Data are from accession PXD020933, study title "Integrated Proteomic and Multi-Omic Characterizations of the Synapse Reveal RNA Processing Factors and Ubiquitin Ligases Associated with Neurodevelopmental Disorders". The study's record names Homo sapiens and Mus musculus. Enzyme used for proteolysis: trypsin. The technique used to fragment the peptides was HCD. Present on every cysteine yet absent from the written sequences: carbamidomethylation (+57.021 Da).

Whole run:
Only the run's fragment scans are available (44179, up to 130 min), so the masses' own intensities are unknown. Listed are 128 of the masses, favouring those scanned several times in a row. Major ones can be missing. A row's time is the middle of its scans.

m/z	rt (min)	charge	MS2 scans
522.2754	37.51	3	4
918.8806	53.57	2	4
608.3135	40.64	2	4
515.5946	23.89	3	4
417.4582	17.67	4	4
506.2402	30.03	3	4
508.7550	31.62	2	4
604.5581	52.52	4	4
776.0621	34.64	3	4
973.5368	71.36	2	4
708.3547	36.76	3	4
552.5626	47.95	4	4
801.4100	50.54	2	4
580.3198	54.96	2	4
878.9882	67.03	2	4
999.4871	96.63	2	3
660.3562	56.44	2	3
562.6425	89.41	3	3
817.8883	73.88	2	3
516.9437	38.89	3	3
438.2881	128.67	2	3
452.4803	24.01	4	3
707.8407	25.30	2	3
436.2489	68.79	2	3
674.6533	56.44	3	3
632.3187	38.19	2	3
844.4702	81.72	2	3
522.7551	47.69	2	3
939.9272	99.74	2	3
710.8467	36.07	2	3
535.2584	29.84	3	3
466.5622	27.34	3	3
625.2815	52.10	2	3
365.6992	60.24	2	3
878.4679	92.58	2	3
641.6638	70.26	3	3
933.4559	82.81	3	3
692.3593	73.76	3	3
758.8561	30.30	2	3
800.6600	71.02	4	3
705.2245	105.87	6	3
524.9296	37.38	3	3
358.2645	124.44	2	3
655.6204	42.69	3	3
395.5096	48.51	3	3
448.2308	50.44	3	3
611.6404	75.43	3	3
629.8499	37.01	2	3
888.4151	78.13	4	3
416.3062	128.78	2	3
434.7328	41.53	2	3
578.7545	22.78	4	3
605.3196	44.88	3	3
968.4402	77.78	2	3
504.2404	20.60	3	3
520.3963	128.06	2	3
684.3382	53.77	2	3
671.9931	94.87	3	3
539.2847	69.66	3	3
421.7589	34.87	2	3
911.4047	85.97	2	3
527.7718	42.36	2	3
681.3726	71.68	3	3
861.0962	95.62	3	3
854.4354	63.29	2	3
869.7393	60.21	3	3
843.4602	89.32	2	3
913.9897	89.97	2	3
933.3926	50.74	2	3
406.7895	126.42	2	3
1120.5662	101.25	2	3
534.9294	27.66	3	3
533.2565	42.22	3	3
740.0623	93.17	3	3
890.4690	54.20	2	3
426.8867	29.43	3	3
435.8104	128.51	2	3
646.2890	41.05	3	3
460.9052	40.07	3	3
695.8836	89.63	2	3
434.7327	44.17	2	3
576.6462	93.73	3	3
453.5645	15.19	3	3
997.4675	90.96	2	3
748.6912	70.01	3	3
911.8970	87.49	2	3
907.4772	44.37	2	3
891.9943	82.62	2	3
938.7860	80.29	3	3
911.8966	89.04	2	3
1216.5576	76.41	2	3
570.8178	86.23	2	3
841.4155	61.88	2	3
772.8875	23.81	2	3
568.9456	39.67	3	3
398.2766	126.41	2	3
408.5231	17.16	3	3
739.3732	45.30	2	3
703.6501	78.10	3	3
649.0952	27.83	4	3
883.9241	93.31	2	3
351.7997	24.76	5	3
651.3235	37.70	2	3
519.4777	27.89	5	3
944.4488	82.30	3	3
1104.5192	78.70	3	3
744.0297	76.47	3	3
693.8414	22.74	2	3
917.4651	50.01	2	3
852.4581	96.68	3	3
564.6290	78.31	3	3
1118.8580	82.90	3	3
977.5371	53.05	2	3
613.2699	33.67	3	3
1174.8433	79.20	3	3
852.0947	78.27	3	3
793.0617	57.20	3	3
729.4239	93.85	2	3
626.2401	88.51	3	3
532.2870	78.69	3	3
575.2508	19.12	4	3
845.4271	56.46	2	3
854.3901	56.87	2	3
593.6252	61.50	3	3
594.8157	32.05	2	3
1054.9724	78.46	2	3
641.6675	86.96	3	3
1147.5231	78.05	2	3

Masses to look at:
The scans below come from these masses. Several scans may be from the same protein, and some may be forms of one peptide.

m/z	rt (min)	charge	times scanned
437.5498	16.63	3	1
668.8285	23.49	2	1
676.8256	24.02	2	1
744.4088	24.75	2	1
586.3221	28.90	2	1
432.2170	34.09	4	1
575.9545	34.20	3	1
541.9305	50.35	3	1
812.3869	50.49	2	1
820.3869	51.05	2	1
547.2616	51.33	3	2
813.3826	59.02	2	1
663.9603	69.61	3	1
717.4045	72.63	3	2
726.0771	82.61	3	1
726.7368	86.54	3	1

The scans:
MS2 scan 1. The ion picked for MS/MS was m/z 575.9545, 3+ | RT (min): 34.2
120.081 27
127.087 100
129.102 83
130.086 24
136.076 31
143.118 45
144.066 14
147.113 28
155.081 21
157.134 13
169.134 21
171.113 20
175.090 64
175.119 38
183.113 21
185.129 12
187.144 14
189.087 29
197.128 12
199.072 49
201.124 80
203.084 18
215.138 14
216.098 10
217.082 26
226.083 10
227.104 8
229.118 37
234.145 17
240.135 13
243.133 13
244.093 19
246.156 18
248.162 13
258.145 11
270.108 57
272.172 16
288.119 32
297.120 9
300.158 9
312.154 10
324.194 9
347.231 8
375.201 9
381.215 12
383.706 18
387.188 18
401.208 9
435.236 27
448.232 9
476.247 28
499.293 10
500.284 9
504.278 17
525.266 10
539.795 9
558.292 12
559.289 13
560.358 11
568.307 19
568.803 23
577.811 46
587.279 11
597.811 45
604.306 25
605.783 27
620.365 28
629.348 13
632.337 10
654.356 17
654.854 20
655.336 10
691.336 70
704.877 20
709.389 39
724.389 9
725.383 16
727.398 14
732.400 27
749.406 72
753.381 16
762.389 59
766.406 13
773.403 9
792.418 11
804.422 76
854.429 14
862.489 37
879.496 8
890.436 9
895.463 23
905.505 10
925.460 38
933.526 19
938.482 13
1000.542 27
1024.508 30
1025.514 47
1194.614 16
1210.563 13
Rank 1: AMDTLGIEYGDKERK
Confidence: confident, 99%
Could also be: -
Ion assignments: {"147.113": "y1", "560.358": "y4", "732.400": "y6", "895.463": "y7", "448.232": "y7²⁺", "1024.508": "y8", "1194.614": "y10", "597.811": "y10²⁺", "654.356": "y11²⁺", "704.877": "y12²⁺", "762.389": "y13²⁺", "203.084": "b2", "129.102": "y1-H2O", "130.086": "y1-NH3", "753.381": "y13-H2O²⁺", "175.090": "a2", "136.076": "immonium Y", "654.854": "y11²⁺ 13C"}
Looks chimeric with: EVLEKQPVLSQTEAR/3 at m/z 576.32, with y1 175.119, b2 229.118, y2 246.156, y3 375.201, y4 476.247, y5 604.306, y6 691.336, b6 727.398, y7 804.422, y9 1000.542

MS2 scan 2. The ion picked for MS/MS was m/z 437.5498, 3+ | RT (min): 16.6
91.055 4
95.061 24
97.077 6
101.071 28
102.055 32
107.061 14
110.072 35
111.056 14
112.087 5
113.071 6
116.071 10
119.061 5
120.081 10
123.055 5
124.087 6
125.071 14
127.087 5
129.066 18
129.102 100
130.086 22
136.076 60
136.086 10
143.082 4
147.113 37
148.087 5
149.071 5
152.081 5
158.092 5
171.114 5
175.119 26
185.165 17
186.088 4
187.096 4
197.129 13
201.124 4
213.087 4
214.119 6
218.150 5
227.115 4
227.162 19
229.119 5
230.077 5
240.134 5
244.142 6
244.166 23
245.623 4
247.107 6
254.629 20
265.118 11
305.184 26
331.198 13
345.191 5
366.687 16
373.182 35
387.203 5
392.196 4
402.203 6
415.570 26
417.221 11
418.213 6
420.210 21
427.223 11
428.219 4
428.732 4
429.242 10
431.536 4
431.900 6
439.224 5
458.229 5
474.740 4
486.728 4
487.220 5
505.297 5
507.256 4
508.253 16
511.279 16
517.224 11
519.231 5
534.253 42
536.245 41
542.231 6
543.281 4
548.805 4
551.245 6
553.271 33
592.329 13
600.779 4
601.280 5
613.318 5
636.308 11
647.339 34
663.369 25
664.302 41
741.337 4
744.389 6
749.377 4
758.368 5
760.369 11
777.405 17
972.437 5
Rank 1: SREYQLNDSAK
Confidence: confident, 99%
Could also be: -
Ion assignments: {"147.113": "y1", "218.150": "y2", "305.184": "y3", "420.210": "y4", "534.253": "y5", "647.339": "y6", "244.142": "b2", "373.182": "b3", "187.096": "b3²⁺", "536.245": "b4", "664.302": "b5", "129.102": "y1-H2O", "130.086": "y1-NH3", "201.124": "y2-NH3", "402.203": "y4-H2O", "517.224": "y5-NH3", "758.368": "y7-NH3", "227.115": "b2-NH3", "760.369": "b6-NH3", "345.191": "a3", "508.253": "a4", "636.308": "a5", "101.071": "immonium Q", "102.055": "immonium E", "112.087": "immonium R-NH3", "136.076": "immonium Y"}

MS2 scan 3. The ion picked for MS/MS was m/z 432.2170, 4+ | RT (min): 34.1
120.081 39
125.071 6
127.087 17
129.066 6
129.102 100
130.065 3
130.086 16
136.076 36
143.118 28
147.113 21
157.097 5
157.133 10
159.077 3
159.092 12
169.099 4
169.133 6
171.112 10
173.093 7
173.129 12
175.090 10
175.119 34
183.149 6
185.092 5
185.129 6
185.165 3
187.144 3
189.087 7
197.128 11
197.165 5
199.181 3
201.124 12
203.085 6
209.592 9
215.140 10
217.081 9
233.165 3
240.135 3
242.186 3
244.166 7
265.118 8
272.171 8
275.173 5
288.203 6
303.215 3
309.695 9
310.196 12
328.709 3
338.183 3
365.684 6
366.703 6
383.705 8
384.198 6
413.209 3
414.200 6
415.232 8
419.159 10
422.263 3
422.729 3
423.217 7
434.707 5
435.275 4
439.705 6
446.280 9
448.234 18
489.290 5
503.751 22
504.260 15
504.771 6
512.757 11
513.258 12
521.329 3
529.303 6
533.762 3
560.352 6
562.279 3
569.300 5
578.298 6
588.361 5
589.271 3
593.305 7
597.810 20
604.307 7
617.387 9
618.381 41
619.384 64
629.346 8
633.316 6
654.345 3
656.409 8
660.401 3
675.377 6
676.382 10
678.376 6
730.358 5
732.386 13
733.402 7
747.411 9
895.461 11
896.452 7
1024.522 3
Same neutral mass as scan 1, in a different charge state and at about the same time. Shared peaks include that scan's b2, y1, y4, y7, y7²⁺, y8, y10²⁺ and y11²⁺.
Rank 1: AMDTLGIEYGDKERK
Confidence: confident, 99%
Could also be: -
Ion assignments: {"147.113": "y1", "303.215": "y2", "560.352": "y4", "675.377": "y5", "366.703": "y6²⁺", "895.461": "y7", "448.234": "y7²⁺", "1024.522": "y8", "512.757": "y8²⁺", "569.300": "y9²⁺", "597.810": "y10²⁺", "654.345": "y11²⁺", "203.085": "b2", "419.159": "b4", "589.271": "b6", "129.102": "y1-H2O", "130.086": "y1-NH3", "415.232": "y3-NH3", "272.171": "y4-NH3²⁺", "503.751": "y8-H2O²⁺", "175.090": "a2", "136.076": "immonium Y", "513.258": "y8²⁺ 13C"}

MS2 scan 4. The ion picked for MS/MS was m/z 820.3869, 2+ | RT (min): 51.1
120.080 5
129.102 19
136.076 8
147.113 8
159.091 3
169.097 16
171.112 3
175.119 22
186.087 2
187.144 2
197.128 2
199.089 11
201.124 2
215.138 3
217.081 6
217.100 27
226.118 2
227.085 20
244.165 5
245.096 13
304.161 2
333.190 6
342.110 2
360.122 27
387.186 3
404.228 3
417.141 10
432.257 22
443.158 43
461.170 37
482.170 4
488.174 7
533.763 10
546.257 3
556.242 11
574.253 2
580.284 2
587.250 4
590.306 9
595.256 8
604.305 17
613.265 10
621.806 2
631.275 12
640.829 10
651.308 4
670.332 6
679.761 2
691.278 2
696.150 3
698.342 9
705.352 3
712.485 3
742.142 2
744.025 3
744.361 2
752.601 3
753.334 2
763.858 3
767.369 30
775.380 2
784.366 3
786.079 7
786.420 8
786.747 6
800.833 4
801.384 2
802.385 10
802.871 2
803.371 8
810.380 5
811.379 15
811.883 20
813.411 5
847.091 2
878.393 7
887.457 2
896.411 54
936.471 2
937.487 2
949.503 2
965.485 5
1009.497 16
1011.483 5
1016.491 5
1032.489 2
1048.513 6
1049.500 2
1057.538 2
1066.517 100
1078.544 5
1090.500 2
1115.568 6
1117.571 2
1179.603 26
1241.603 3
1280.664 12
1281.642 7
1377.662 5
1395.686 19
Rank 1: [Delta:H(2)C(2)]-AM[Oxidation]DTLGIEYGDKER
Confidence: fairly confident, 90%
Could also be: -
Ion assignments: {"175.119": "y1", "304.161": "y2", "432.257": "y3", "604.305": "y5", "767.369": "y6", "896.411": "y7", "1009.497": "y8", "1066.517": "y9", "533.763": "y9²⁺", "1179.603": "y10", "590.306": "y10²⁺", "640.829": "y11²⁺", "1395.686": "y12", "698.342": "y12²⁺", "245.096": "b2", "360.122": "b3", "461.170": "b4", "574.253": "b5", "631.275": "b6", "744.361": "b7", "878.393": "y7-H2O", "1048.513": "y9-H2O", "1049.500": "y9-NH3", "1377.662": "y12-H2O", "227.085": "b2-H2O", "342.110": "b3-H2O", "443.158": "b4-H2O", "556.242": "b5-H2O", "613.265": "b6-H2O", "217.100": "a2", "546.257": "a5", "811.379": "precursor-H2O²⁺", "171.112": "internal LG", "187.144": "internal TL-CO", "197.128": "internal TL-H2O", "215.138": "internal TL", "217.081": "internal DT", "387.186": "internal DTLG", "136.076": "immonium Y", "811.883": "precursor-H2O²⁺ 13C"}

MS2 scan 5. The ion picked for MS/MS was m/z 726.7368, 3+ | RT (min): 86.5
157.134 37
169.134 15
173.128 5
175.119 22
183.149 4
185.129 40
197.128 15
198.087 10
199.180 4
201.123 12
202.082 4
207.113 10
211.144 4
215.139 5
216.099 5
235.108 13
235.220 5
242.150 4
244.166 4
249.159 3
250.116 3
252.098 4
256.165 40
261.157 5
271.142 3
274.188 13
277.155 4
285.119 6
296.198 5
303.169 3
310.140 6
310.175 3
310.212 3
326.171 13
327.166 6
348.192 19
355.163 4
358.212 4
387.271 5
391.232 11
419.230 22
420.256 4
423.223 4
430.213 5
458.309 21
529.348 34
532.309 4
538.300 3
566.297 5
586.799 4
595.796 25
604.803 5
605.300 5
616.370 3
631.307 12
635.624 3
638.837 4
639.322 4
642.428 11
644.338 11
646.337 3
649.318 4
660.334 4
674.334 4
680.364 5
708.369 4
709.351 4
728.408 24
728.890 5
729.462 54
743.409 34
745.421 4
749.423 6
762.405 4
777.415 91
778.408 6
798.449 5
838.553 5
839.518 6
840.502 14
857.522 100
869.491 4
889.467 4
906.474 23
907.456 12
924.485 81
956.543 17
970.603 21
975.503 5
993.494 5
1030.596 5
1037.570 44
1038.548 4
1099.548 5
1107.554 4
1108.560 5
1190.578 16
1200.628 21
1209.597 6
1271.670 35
Rank 1: [Formyl]-QYKPVVYSNTIQSLAAIVR
Confidence: fairly confident, 85%
Could also be: something unlisted (doubtful, 15%)
Ion assignments: {"175.119": "y1", "274.188": "y2", "387.271": "y3", "458.309": "y4", "529.348": "y5", "642.428": "y6", "729.462": "y7", "857.522": "y8", "970.603": "y9", "644.338": "b5", "743.409": "b6", "906.474": "b7", "1107.554": "b9", "604.803": "b10²⁺", "839.518": "y8-H2O", "840.502": "y8-NH3", "420.256": "y8-H2O²⁺", "430.213": "b3-H2O", "216.099": "b3-NH3²⁺", "975.503": "b8-H2O", "1190.578": "b10-H2O", "595.796": "b10-H2O²⁺", "256.165": "internal LAA", "296.198": "internal PVV", "660.334": "internal PVVYSN", "605.300": "b10²⁺ 13C", "1108.560": "b9 13C"}

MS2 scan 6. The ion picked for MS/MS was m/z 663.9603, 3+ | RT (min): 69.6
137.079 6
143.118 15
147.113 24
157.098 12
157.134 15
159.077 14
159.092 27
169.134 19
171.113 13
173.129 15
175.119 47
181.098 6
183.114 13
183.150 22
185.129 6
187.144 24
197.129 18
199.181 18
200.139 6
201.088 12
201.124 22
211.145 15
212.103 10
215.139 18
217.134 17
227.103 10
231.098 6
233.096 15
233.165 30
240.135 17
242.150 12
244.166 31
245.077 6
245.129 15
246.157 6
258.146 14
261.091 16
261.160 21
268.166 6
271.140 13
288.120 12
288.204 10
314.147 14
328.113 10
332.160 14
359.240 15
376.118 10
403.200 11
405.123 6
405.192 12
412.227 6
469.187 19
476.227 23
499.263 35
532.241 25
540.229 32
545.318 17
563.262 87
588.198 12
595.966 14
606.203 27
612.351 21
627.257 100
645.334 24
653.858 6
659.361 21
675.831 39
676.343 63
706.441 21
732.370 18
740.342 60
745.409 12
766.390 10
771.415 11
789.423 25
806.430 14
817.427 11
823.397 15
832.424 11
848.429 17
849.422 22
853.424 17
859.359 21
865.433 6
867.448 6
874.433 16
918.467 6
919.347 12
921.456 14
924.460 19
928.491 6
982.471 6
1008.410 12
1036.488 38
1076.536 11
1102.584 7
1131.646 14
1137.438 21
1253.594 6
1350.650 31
Rank 1: MEDTEPFSAELLSAM[Oxidation]M[Oxidation]R
Confidence: confident, 99%
Could also be: -
Ion assignments: {"175.119": "y1", "469.187": "y3", "540.229": "y4", "627.257": "y5", "740.342": "y6", "853.424": "y7", "982.471": "y8", "261.091": "b2", "376.118": "b3", "606.203": "b5", "1008.410": "b9", "1137.438": "b10", "405.192": "y3-CH4SO", "476.227": "y4-CH4SO", "563.262": "y5-CH4SO", "676.343": "y6-CH4SO", "789.423": "y7-CH4SO", "918.467": "y8-CH4SO", "1036.488": "y9-NH3", "1076.536": "y10-CH4SO", "588.198": "b5-H2O", "919.347": "b8-H2O", "233.096": "a2", "288.120": "internal SAE", "314.147": "internal PFS-H2O", "332.160": "internal PFS", "403.200": "internal PFSA", "532.241": "internal PFSAE"}

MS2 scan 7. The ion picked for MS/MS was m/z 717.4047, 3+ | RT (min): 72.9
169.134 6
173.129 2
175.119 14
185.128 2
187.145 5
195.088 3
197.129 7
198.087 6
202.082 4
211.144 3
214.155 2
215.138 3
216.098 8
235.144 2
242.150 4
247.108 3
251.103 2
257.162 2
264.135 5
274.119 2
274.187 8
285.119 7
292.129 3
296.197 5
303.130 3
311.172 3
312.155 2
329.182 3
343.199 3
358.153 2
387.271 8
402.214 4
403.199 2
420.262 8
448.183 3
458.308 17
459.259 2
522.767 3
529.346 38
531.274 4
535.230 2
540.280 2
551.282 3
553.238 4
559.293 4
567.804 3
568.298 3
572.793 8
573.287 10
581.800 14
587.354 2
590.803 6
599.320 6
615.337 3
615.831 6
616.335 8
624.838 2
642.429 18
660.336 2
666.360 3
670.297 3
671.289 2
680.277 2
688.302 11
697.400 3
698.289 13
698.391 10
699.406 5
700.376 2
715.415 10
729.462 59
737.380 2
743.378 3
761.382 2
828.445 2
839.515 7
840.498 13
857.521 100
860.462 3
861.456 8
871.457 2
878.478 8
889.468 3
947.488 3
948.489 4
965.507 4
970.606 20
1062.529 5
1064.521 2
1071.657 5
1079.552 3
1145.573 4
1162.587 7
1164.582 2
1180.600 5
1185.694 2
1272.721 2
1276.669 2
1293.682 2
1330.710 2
Against scan 5, this peptide measures about 28.00 Da lighter. Shared peaks include that scan's y2, y3, y4, y5, y6, y7, y8 and y9. Moved by the same mass, divided by the ion's charge: scan 5's b6 to 715.415, b7 to 878.478, b9 to 1079.552, b10²⁺ to 590.803.
Rank 1: QYKPVVYSNTIQSLAAIVR
Confidence: confident, 99%
Could also be: -
Ion assignments: {"175.119": "y1", "274.187": "y2", "387.271": "y3", "458.308": "y4", "529.346": "y5", "642.429": "y6", "729.462": "y7", "857.521": "y8", "970.606": "y9", "1071.657": "y10", "1185.694": "y11", "1272.721": "y12", "292.129": "b2", "715.415": "b6", "878.478": "b7", "965.507": "b8", "1079.552": "b9", "540.280": "b9²⁺", "1180.600": "b10", "590.803": "b10²⁺", "1293.682": "b11", "257.162": "y2-NH3", "839.515": "y8-H2O", "840.498": "y8-NH3", "420.262": "y8-H2O²⁺", "274.119": "b2-H2O", "402.214": "b3-H2O", "403.199": "b3-NH3", "599.320": "b5-NH3", "697.400": "b6-H2O", "698.391": "b6-NH3", "860.462": "b7-H2O", "861.456": "b7-NH3", "948.489": "b8-NH3", "1062.529": "b9-NH3", "531.274": "b9-H2O²⁺", "1162.587": "b10-H2O", "581.800": "b10-H2O²⁺", "264.135": "a2", "169.134": "internal PV-CO", "185.128": "internal LA", "187.145": "internal TI-CO", "197.129": "internal PV", "198.087": "internal NT-H2O", "202.082": "internal SN", "214.155": "internal IQ-CO", "215.138": "internal TI", "216.098": "internal NT", "242.150": "internal IQ", "251.103": "internal YS", "285.119": "internal SNT-H2O", "296.197": "internal PVV", "303.130": "internal SNT", "311.172": "internal NTI-H2O", "329.182": "internal NTI", "343.199": "internal TIQ", "459.259": "internal PVVY", "660.336": "internal PVVYSN"}

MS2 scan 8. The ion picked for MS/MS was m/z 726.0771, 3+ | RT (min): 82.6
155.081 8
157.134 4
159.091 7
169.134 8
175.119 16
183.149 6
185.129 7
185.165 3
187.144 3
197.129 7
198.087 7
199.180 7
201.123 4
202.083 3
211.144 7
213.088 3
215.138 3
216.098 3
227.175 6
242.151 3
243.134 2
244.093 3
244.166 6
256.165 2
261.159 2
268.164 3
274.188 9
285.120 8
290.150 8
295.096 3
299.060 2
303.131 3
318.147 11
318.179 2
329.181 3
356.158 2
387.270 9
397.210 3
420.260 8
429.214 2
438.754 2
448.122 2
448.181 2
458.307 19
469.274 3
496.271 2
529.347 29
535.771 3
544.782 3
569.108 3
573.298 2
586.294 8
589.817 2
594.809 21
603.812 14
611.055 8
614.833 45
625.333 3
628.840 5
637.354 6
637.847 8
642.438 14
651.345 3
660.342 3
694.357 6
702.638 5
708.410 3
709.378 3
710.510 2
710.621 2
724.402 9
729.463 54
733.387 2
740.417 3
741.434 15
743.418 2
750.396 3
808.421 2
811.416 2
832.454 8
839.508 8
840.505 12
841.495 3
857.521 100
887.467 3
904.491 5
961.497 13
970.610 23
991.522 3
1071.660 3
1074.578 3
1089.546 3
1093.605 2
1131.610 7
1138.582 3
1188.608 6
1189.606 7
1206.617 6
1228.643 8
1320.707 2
Against scan 7, the neutral mass is about 26.02 Da heavier. Recurring here: scan 7's y3, y4, y5, y6, y7, y8, y9 and y10. Moved by the same mass: scan 7's b2 to 318.147, b6 to 741.434, b7 to 904.491, b8 to 991.522, b10 to 1206.617.
Rank 1: [Delta:H(2)C(2)]-QYKPVVYSNTIQSLAAIVR
Confidence: fairly confident, 90%
Could also be: -
Ion assignments: {"175.119": "y1", "274.188": "y2", "387.270": "y3", "458.307": "y4", "529.347": "y5", "642.438": "y6", "729.463": "y7", "857.521": "y8", "970.610": "y9", "1071.660": "y10", "155.081": "b1", "318.147": "b2", "741.434": "b6", "904.491": "b7", "991.522": "b8", "496.271": "b8²⁺", "1206.617": "b10", "603.812": "b10²⁺", "660.342": "b11²⁺", "839.508": "y8-H2O", "840.505": "y8-NH3", "420.260": "y8-H2O²⁺", "429.214": "b3-NH3", "625.333": "b5-NH3", "724.402": "b6-NH3", "887.467": "b7-NH3", "544.782": "b9-NH3²⁺", "1188.608": "b10-H2O", "1189.606": "b10-NH3", "594.809": "b10-H2O²⁺", "651.345": "b11-H2O²⁺", "290.150": "a2", "157.134": "internal LA-CO", "169.134": "internal PV-CO", "185.129": "internal LA", "187.144": "internal TI-CO", "197.129": "internal PV", "198.087": "internal NT-H2O", "201.123": "internal SL", "202.083": "internal SN", "215.138": "internal TI", "216.098": "internal NT", "242.151": "internal IQ", "256.165": "internal LAA", "285.120": "internal SNT-H2O", "303.131": "internal SNT", "329.181": "internal NTI"}

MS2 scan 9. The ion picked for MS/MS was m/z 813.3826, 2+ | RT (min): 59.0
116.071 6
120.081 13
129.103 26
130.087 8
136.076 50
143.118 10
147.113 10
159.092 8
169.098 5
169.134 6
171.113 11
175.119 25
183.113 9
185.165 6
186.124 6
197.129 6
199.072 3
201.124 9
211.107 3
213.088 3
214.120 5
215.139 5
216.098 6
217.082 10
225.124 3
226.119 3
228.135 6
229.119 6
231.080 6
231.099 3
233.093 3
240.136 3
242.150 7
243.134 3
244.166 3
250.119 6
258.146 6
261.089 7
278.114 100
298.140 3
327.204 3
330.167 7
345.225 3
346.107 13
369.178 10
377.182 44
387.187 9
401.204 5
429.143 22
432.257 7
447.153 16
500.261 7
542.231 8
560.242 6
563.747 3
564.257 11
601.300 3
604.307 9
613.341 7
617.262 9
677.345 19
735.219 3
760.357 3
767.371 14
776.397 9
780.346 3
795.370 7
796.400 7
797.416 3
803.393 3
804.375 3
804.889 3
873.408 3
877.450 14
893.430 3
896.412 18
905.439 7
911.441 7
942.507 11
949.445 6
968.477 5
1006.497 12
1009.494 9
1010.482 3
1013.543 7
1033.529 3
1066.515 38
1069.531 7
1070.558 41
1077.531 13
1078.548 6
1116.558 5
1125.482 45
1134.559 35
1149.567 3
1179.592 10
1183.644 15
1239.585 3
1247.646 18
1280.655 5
Against scan 4, this peptide measures about 14.01 Da lighter. The peaks in common include that scan's y1, y3, y5, y6, y7, y8, y9 and y10. Shifted by that mass: scan 4's b2 to 231.080, b3 to 346.107, b4 to 447.153, b5 to 560.242, b6 to 617.262.
Rank 1: [Formyl]-AMDTLGIEYGDKER
Confidence: fairly confident, 85%
Could also be: something unlisted (doubtful, 15%)
Ion assignments: {"175.119": "y1", "432.257": "y3", "604.307": "y5", "767.371": "y6", "896.412": "y7", "1009.494": "y8", "1066.515": "y9", "1179.592": "y10", "1280.655": "y11", "231.080": "b2", "346.107": "b3", "447.153": "b4", "560.242": "b5", "617.262": "b6", "429.143": "b4-H2O", "542.231": "b5-H2O", "804.375": "precursor-H2O²⁺", "330.167": "internal DTL", "387.187": "internal DTLG", "136.076": "immonium Y"}

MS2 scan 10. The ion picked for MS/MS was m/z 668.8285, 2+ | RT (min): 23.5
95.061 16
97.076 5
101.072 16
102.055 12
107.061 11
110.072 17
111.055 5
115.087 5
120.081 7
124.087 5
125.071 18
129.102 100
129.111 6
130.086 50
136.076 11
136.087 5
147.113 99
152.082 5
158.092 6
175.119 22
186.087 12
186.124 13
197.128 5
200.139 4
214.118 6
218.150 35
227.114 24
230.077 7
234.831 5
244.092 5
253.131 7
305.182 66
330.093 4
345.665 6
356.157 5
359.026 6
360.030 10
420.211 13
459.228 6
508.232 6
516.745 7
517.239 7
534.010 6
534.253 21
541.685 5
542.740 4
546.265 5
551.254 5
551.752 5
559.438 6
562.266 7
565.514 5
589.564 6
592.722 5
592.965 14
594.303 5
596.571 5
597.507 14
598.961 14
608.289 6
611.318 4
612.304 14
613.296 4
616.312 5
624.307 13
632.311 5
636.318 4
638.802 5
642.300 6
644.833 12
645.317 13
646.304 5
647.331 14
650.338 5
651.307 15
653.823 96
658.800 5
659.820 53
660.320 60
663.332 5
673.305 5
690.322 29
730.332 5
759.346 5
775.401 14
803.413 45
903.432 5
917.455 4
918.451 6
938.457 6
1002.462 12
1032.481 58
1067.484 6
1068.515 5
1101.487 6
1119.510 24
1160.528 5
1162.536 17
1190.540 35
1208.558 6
Relative to scan 2, this peptide measures about 26.01 Da heavier. The peaks in common include that scan's y1, y2, y3, y4, y5 and y6. Moved by the same mass: scan 2's b4 to 562.266, b5 to 690.322.
Rank 1: [Delta:H(2)C(2)]-SREYQLNDSAK
Confidence: leaning, 70%
Could also be: something unlisted (doubtful, 30%)
Ion assignments: {"147.113": "y1", "218.150": "y2", "305.182": "y3", "420.211": "y4", "534.253": "y5", "647.331": "y6", "775.401": "y7", "938.457": "y8", "1067.484": "y9", "612.304": "y10²⁺", "562.266": "b4", "690.322": "b5", "345.665": "b5²⁺", "803.413": "b6", "917.455": "b7", "459.228": "b7²⁺", "1032.481": "b8", "516.745": "b8²⁺", "1119.510": "b9", "1190.540": "b10", "129.102": "y1-H2O", "130.086": "y1-NH3", "200.139": "y2-H2O", "253.131": "b2-NH3", "673.305": "b5-NH3", "508.232": "b8-NH3²⁺", "1101.487": "b9-H2O", "551.254": "b9-H2O²⁺", "551.752": "b9-NH3²⁺", "659.820": "precursor-H2O²⁺", "660.320": "precursor-NH3²⁺", "230.077": "internal ND", "101.072": "immonium Q", "102.055": "immonium E", "136.076": "immonium Y"}

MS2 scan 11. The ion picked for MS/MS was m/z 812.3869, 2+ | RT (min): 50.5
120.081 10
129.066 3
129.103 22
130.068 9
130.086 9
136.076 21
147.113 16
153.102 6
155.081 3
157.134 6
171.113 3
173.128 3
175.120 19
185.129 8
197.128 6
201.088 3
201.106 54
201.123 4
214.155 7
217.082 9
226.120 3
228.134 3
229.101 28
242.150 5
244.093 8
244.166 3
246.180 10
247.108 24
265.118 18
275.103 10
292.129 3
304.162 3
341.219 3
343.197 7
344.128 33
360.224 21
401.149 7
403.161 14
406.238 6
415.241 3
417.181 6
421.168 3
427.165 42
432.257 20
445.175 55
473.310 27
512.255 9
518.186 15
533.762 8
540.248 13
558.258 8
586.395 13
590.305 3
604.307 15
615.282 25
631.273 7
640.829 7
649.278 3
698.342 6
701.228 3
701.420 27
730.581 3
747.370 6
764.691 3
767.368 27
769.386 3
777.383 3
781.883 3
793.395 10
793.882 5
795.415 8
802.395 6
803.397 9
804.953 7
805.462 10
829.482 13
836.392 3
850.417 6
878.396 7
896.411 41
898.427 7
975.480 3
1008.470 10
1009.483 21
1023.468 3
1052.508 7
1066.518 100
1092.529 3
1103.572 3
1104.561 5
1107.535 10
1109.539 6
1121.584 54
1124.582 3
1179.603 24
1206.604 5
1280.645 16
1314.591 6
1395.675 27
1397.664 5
Relative to scan 4, the neutral mass is about 16.00 Da lighter. Recurring here: that scan's y7, y9, y9²⁺, y10, y10²⁺, y11²⁺, y12 and y12²⁺. Moved by the same mass: that scan's b2 to 229.101, b3 to 344.128, b4 to 445.175, b5 to 558.258, b6 to 615.282.
Rank 1: [Delta:H(2)C(2)]-AMDTLGIEYGDKER
Confidence: fairly confident, 90%
Could also be: -
Ion assignments: {"175.120": "y1", "304.162": "y2", "432.257": "y3", "604.307": "y5", "767.368": "y6", "896.411": "y7", "1066.518": "y9", "533.762": "y9²⁺", "1179.603": "y10", "590.305": "y10²⁺", "1280.645": "y11", "640.829": "y11²⁺", "1395.675": "y12", "698.342": "y12²⁺", "229.101": "b2", "344.128": "b3", "445.175": "b4", "558.258": "b5", "615.282": "b6", "878.396": "y7-H2O", "427.165": "b4-H2O", "540.248": "b5-H2O", "201.106": "a2", "417.181": "a4", "171.113": "internal LG", "217.082": "internal DT", "136.076": "immonium Y"}

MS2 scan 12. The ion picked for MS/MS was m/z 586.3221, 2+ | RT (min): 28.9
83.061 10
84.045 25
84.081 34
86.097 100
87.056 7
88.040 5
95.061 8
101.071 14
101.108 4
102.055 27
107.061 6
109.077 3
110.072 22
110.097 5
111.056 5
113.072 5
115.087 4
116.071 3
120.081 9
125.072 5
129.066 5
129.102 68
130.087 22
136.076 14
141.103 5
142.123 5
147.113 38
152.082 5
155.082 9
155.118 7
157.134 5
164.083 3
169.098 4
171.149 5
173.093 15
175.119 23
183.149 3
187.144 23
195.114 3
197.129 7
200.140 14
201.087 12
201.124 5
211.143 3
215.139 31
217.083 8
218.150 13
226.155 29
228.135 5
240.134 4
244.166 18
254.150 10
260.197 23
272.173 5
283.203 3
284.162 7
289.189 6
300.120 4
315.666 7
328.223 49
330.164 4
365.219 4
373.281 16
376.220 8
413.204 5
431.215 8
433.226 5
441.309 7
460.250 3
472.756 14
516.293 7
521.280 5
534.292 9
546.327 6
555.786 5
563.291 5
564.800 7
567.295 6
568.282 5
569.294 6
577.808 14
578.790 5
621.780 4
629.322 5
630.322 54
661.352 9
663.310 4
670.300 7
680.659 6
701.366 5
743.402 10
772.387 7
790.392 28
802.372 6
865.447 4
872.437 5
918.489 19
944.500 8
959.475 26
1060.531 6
Rank 1: [Delta:H(2)C(2)]-NLKEDGISAAK
Confidence: fairly confident, 90%
Could also be: -
Ion assignments: {"147.113": "y1", "218.150": "y2", "289.189": "y3", "376.220": "y4", "546.327": "y6", "661.352": "y7", "790.392": "y8", "918.489": "y9", "516.293": "y10²⁺", "254.150": "b2", "129.102": "y1-H2O", "130.087": "y1-NH3", "200.140": "y2-H2O", "201.124": "y2-NH3", "772.387": "y8-H2O", "365.219": "b3-NH3", "865.447": "b8-H2O", "433.226": "b8-H2O²⁺", "113.072": "a1", "226.155": "a2", "577.808": "precursor-NH3²⁺", "84.045": "immonium E-H2O", "84.081": "immonium K-NH3", "86.097": "immonium L/I", "87.056": "immonium N", "88.040": "immonium D", "101.108": "immonium K", "102.055": "immonium E"}

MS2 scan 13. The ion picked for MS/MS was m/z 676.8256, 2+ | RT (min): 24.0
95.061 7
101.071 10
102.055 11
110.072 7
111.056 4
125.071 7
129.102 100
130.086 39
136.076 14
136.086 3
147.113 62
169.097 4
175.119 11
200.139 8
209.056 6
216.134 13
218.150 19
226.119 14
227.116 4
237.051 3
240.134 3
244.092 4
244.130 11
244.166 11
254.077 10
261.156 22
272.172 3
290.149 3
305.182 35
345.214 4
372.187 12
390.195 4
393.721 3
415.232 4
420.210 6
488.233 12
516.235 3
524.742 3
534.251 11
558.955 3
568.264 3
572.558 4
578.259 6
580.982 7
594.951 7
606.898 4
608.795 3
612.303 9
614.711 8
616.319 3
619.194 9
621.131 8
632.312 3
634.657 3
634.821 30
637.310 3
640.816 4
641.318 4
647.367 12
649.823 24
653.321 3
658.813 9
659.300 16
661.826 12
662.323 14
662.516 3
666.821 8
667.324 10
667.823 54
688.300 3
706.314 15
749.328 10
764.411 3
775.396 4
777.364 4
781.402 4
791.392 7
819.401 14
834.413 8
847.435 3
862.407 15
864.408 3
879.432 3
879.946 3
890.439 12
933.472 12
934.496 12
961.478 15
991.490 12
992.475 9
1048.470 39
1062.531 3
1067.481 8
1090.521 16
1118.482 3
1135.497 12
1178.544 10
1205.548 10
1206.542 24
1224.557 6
Against scan 2, this peptide measures about 42.01 Da heavier. The peaks in common include that scan's y1, y2, y3, y4 and y5. Moved by the same mass: that scan's b4 to 578.259, b5 to 706.314.
Rank 1: [Acetyl]-SREYQLNDSAK
Confidence: leaning, 65%
Could also be: something unlisted (doubtful, 35%)
Ion assignments: {"147.113": "y1", "218.150": "y2", "305.182": "y3", "420.210": "y4", "534.251": "y5", "775.396": "y7", "612.303": "y10²⁺", "578.259": "b4", "706.314": "b5", "819.401": "b6", "1048.470": "b8", "524.742": "b8²⁺", "1135.497": "b9", "1206.542": "b10", "129.102": "y1-H2O", "130.086": "y1-NH3", "200.139": "y2-H2O", "516.235": "y5-H2O", "688.300": "b5-H2O", "1118.482": "b9-NH3", "102.055": "a1", "1178.544": "a10", "667.823": "precursor-H2O²⁺", "101.071": "immonium Q", "136.076": "immonium Y"}

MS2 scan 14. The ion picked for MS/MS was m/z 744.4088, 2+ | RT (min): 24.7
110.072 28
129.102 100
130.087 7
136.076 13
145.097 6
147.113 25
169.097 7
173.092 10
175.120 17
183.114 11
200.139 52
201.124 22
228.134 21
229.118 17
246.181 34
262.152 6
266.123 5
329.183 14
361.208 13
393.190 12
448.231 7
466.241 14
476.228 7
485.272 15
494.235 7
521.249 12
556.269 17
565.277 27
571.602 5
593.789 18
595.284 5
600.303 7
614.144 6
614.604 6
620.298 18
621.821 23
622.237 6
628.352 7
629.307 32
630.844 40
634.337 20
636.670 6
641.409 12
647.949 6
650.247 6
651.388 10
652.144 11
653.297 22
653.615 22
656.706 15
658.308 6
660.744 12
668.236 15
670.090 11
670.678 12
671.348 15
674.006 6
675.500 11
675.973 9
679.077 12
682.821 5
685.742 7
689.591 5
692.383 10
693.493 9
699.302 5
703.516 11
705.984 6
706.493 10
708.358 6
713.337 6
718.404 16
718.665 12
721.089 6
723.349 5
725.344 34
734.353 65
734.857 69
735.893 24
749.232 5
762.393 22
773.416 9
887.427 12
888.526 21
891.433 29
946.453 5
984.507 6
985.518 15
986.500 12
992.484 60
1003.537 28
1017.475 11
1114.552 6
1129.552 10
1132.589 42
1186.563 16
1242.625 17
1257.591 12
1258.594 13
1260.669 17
Rank 1: NLKEDGISAAKDVK
Confidence: confident, 99%
Could also be: -
Ion assignments: {"147.113": "y1", "246.181": "y2", "361.208": "y3", "718.404": "y7", "888.526": "y9", "1003.537": "y10", "1132.589": "y11", "1260.669": "y12", "630.844": "y12²⁺", "228.134": "b2", "485.272": "b4", "600.303": "b5", "1242.625": "b12", "621.821": "b12²⁺", "671.348": "b13²⁺", "129.102": "y1-H2O", "130.087": "y1-NH3", "985.518": "y10-H2O", "986.500": "y10-NH3", "1114.552": "y11-H2O", "200.139": "a2", "735.893": "precursor-NH3²⁺", "329.183": "internal GISA"}

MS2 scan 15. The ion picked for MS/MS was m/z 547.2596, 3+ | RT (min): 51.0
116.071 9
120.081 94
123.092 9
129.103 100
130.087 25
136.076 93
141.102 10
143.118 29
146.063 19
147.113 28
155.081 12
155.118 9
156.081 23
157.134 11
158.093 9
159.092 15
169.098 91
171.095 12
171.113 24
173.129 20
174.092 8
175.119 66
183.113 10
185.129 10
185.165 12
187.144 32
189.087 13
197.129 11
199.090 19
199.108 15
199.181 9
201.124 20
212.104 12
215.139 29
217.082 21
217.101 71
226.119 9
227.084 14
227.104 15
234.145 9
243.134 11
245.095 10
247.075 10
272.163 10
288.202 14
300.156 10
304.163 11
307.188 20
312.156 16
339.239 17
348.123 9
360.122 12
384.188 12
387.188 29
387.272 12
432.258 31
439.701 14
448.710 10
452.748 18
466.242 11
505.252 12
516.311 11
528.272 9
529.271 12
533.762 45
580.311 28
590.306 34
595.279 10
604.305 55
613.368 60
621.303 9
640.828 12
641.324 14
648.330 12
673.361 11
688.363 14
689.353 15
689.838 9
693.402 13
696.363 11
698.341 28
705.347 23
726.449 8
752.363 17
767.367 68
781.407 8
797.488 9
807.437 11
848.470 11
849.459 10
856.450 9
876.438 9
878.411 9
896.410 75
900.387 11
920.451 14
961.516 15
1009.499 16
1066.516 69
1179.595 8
Same neutral mass as scan 4, at another charge and at about the same time. Recurring here: that scan's y7, y8, y9, y9²⁺, y10, y10²⁺, y11²⁺ and y12²⁺.
Rank 1: [Delta:H(2)C(2)]-AM[Oxidation]DTLGIEYGDKER
Confidence: fairly confident, 85%
Could also be: something unlisted (doubtful, 15%)
Ion assignments: {"175.119": "y1", "304.163": "y2", "432.258": "y3", "604.305": "y5", "767.367": "y6", "384.188": "y6²⁺", "896.410": "y7", "448.710": "y7²⁺", "1009.499": "y8", "505.252": "y8²⁺", "1066.516": "y9", "533.762": "y9²⁺", "1179.595": "y10", "590.306": "y10²⁺", "640.828": "y11²⁺", "698.341": "y12²⁺", "245.095": "b2", "360.122": "b3", "158.093": "y1-NH3", "529.271": "y4-H2O", "439.701": "y7-H2O²⁺", "227.084": "b2-H2O", "217.101": "a2", "272.163": "internal TLG", "300.156": "internal GIE", "387.188": "internal DTLG", "136.076": "immonium Y", "641.324": "y11²⁺ 13C"}

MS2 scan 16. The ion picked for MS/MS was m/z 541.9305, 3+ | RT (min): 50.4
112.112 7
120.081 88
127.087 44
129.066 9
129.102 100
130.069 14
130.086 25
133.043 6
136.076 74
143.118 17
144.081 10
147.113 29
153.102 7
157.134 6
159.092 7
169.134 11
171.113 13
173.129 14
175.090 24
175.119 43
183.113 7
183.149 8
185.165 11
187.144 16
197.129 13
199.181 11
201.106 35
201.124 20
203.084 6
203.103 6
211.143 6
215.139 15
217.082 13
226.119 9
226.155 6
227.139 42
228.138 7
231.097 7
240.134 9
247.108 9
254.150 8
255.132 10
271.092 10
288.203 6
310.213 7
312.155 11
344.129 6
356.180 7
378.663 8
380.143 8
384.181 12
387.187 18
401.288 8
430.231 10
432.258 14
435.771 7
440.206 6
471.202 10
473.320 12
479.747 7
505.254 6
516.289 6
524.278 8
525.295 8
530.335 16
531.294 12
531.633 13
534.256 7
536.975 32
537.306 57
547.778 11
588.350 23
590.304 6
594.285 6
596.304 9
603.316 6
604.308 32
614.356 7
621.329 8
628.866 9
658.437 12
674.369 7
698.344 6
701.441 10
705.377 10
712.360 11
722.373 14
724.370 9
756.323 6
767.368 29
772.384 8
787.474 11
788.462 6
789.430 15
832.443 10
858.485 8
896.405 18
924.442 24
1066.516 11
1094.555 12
The same neutral mass as scan 11, at another charge and at about the same time. The peaks in common include scan 11's y1, y3, y5, y6, y7, y9, y10²⁺ and y12²⁺.
Rank 1: [Delta:H(2)C(2)]-AMDTLGIEYGDKER
Confidence: fairly confident, 85%
Could also be: something unlisted (doubtful, 15%)
Ion assignments: {"175.119": "y1", "432.258": "y3", "604.308": "y5", "767.368": "y6", "384.181": "y6²⁺", "896.405": "y7", "505.254": "y8²⁺", "1066.516": "y9", "590.304": "y10²⁺", "698.344": "y12²⁺", "344.129": "b3", "201.106": "a2", "136.076": "immonium Y"}

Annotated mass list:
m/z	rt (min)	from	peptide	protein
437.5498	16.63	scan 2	SREYQLNDSAK	GNAO1
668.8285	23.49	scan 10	[Delta:H(2)C(2)]-SREYQLNDSAK (uncertain)	GNAO1, if the peptide is right
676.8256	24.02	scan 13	[Acetyl]-SREYQLNDSAK (uncertain)	GNAO1, if the peptide is right
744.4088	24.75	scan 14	NLKEDGISAAKDVK	GNAO1
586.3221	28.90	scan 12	[Delta:H(2)C(2)]-NLKEDGISAAK	GNAO1
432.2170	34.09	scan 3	AMDTLGIEYGDKERK	GNAO1
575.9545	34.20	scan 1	AMDTLGIEYGDKERK	GNAO1
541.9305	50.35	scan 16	[Delta:H(2)C(2)]-AMDTLGIEYGDKER	GNAO1
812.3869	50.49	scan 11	[Delta:H(2)C(2)]-AMDTLGIEYGDKER	GNAO1
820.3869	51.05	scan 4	[Delta:H(2)C(2)]-AM[Oxidation]DTLGIEYGDKER	GNAO1
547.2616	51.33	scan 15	[Delta:H(2)C(2)]-AM[Oxidation]DTLGIEYGDKER	GNAO1
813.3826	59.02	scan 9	[Formyl]-AMDTLGIEYGDKER	GNAO1
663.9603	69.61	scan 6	MEDTEPFSAELLSAM[Oxidation]M[Oxidation]R	GNAO1
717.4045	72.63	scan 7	QYKPVVYSNTIQSLAAIVR	GNAO1
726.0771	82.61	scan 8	[Delta:H(2)C(2)]-QYKPVVYSNTIQSLAAIVR	GNAO1
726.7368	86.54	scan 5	[Formyl]-QYKPVVYSNTIQSLAAIVR	GNAO1

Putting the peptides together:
- Scans 1, 2, 3, 4, 5, 6, 7, 8, 9, 11, 12, 14, 15 and 16: 7 peptides of Guanine nucleotide-binding protein G(o) subunit alpha (GNAO1, P09471). These scans cover residues 22-35, 68-101, 114-130 and 144-154 of its 354 residues. Scans 10 and 13 may belong here too.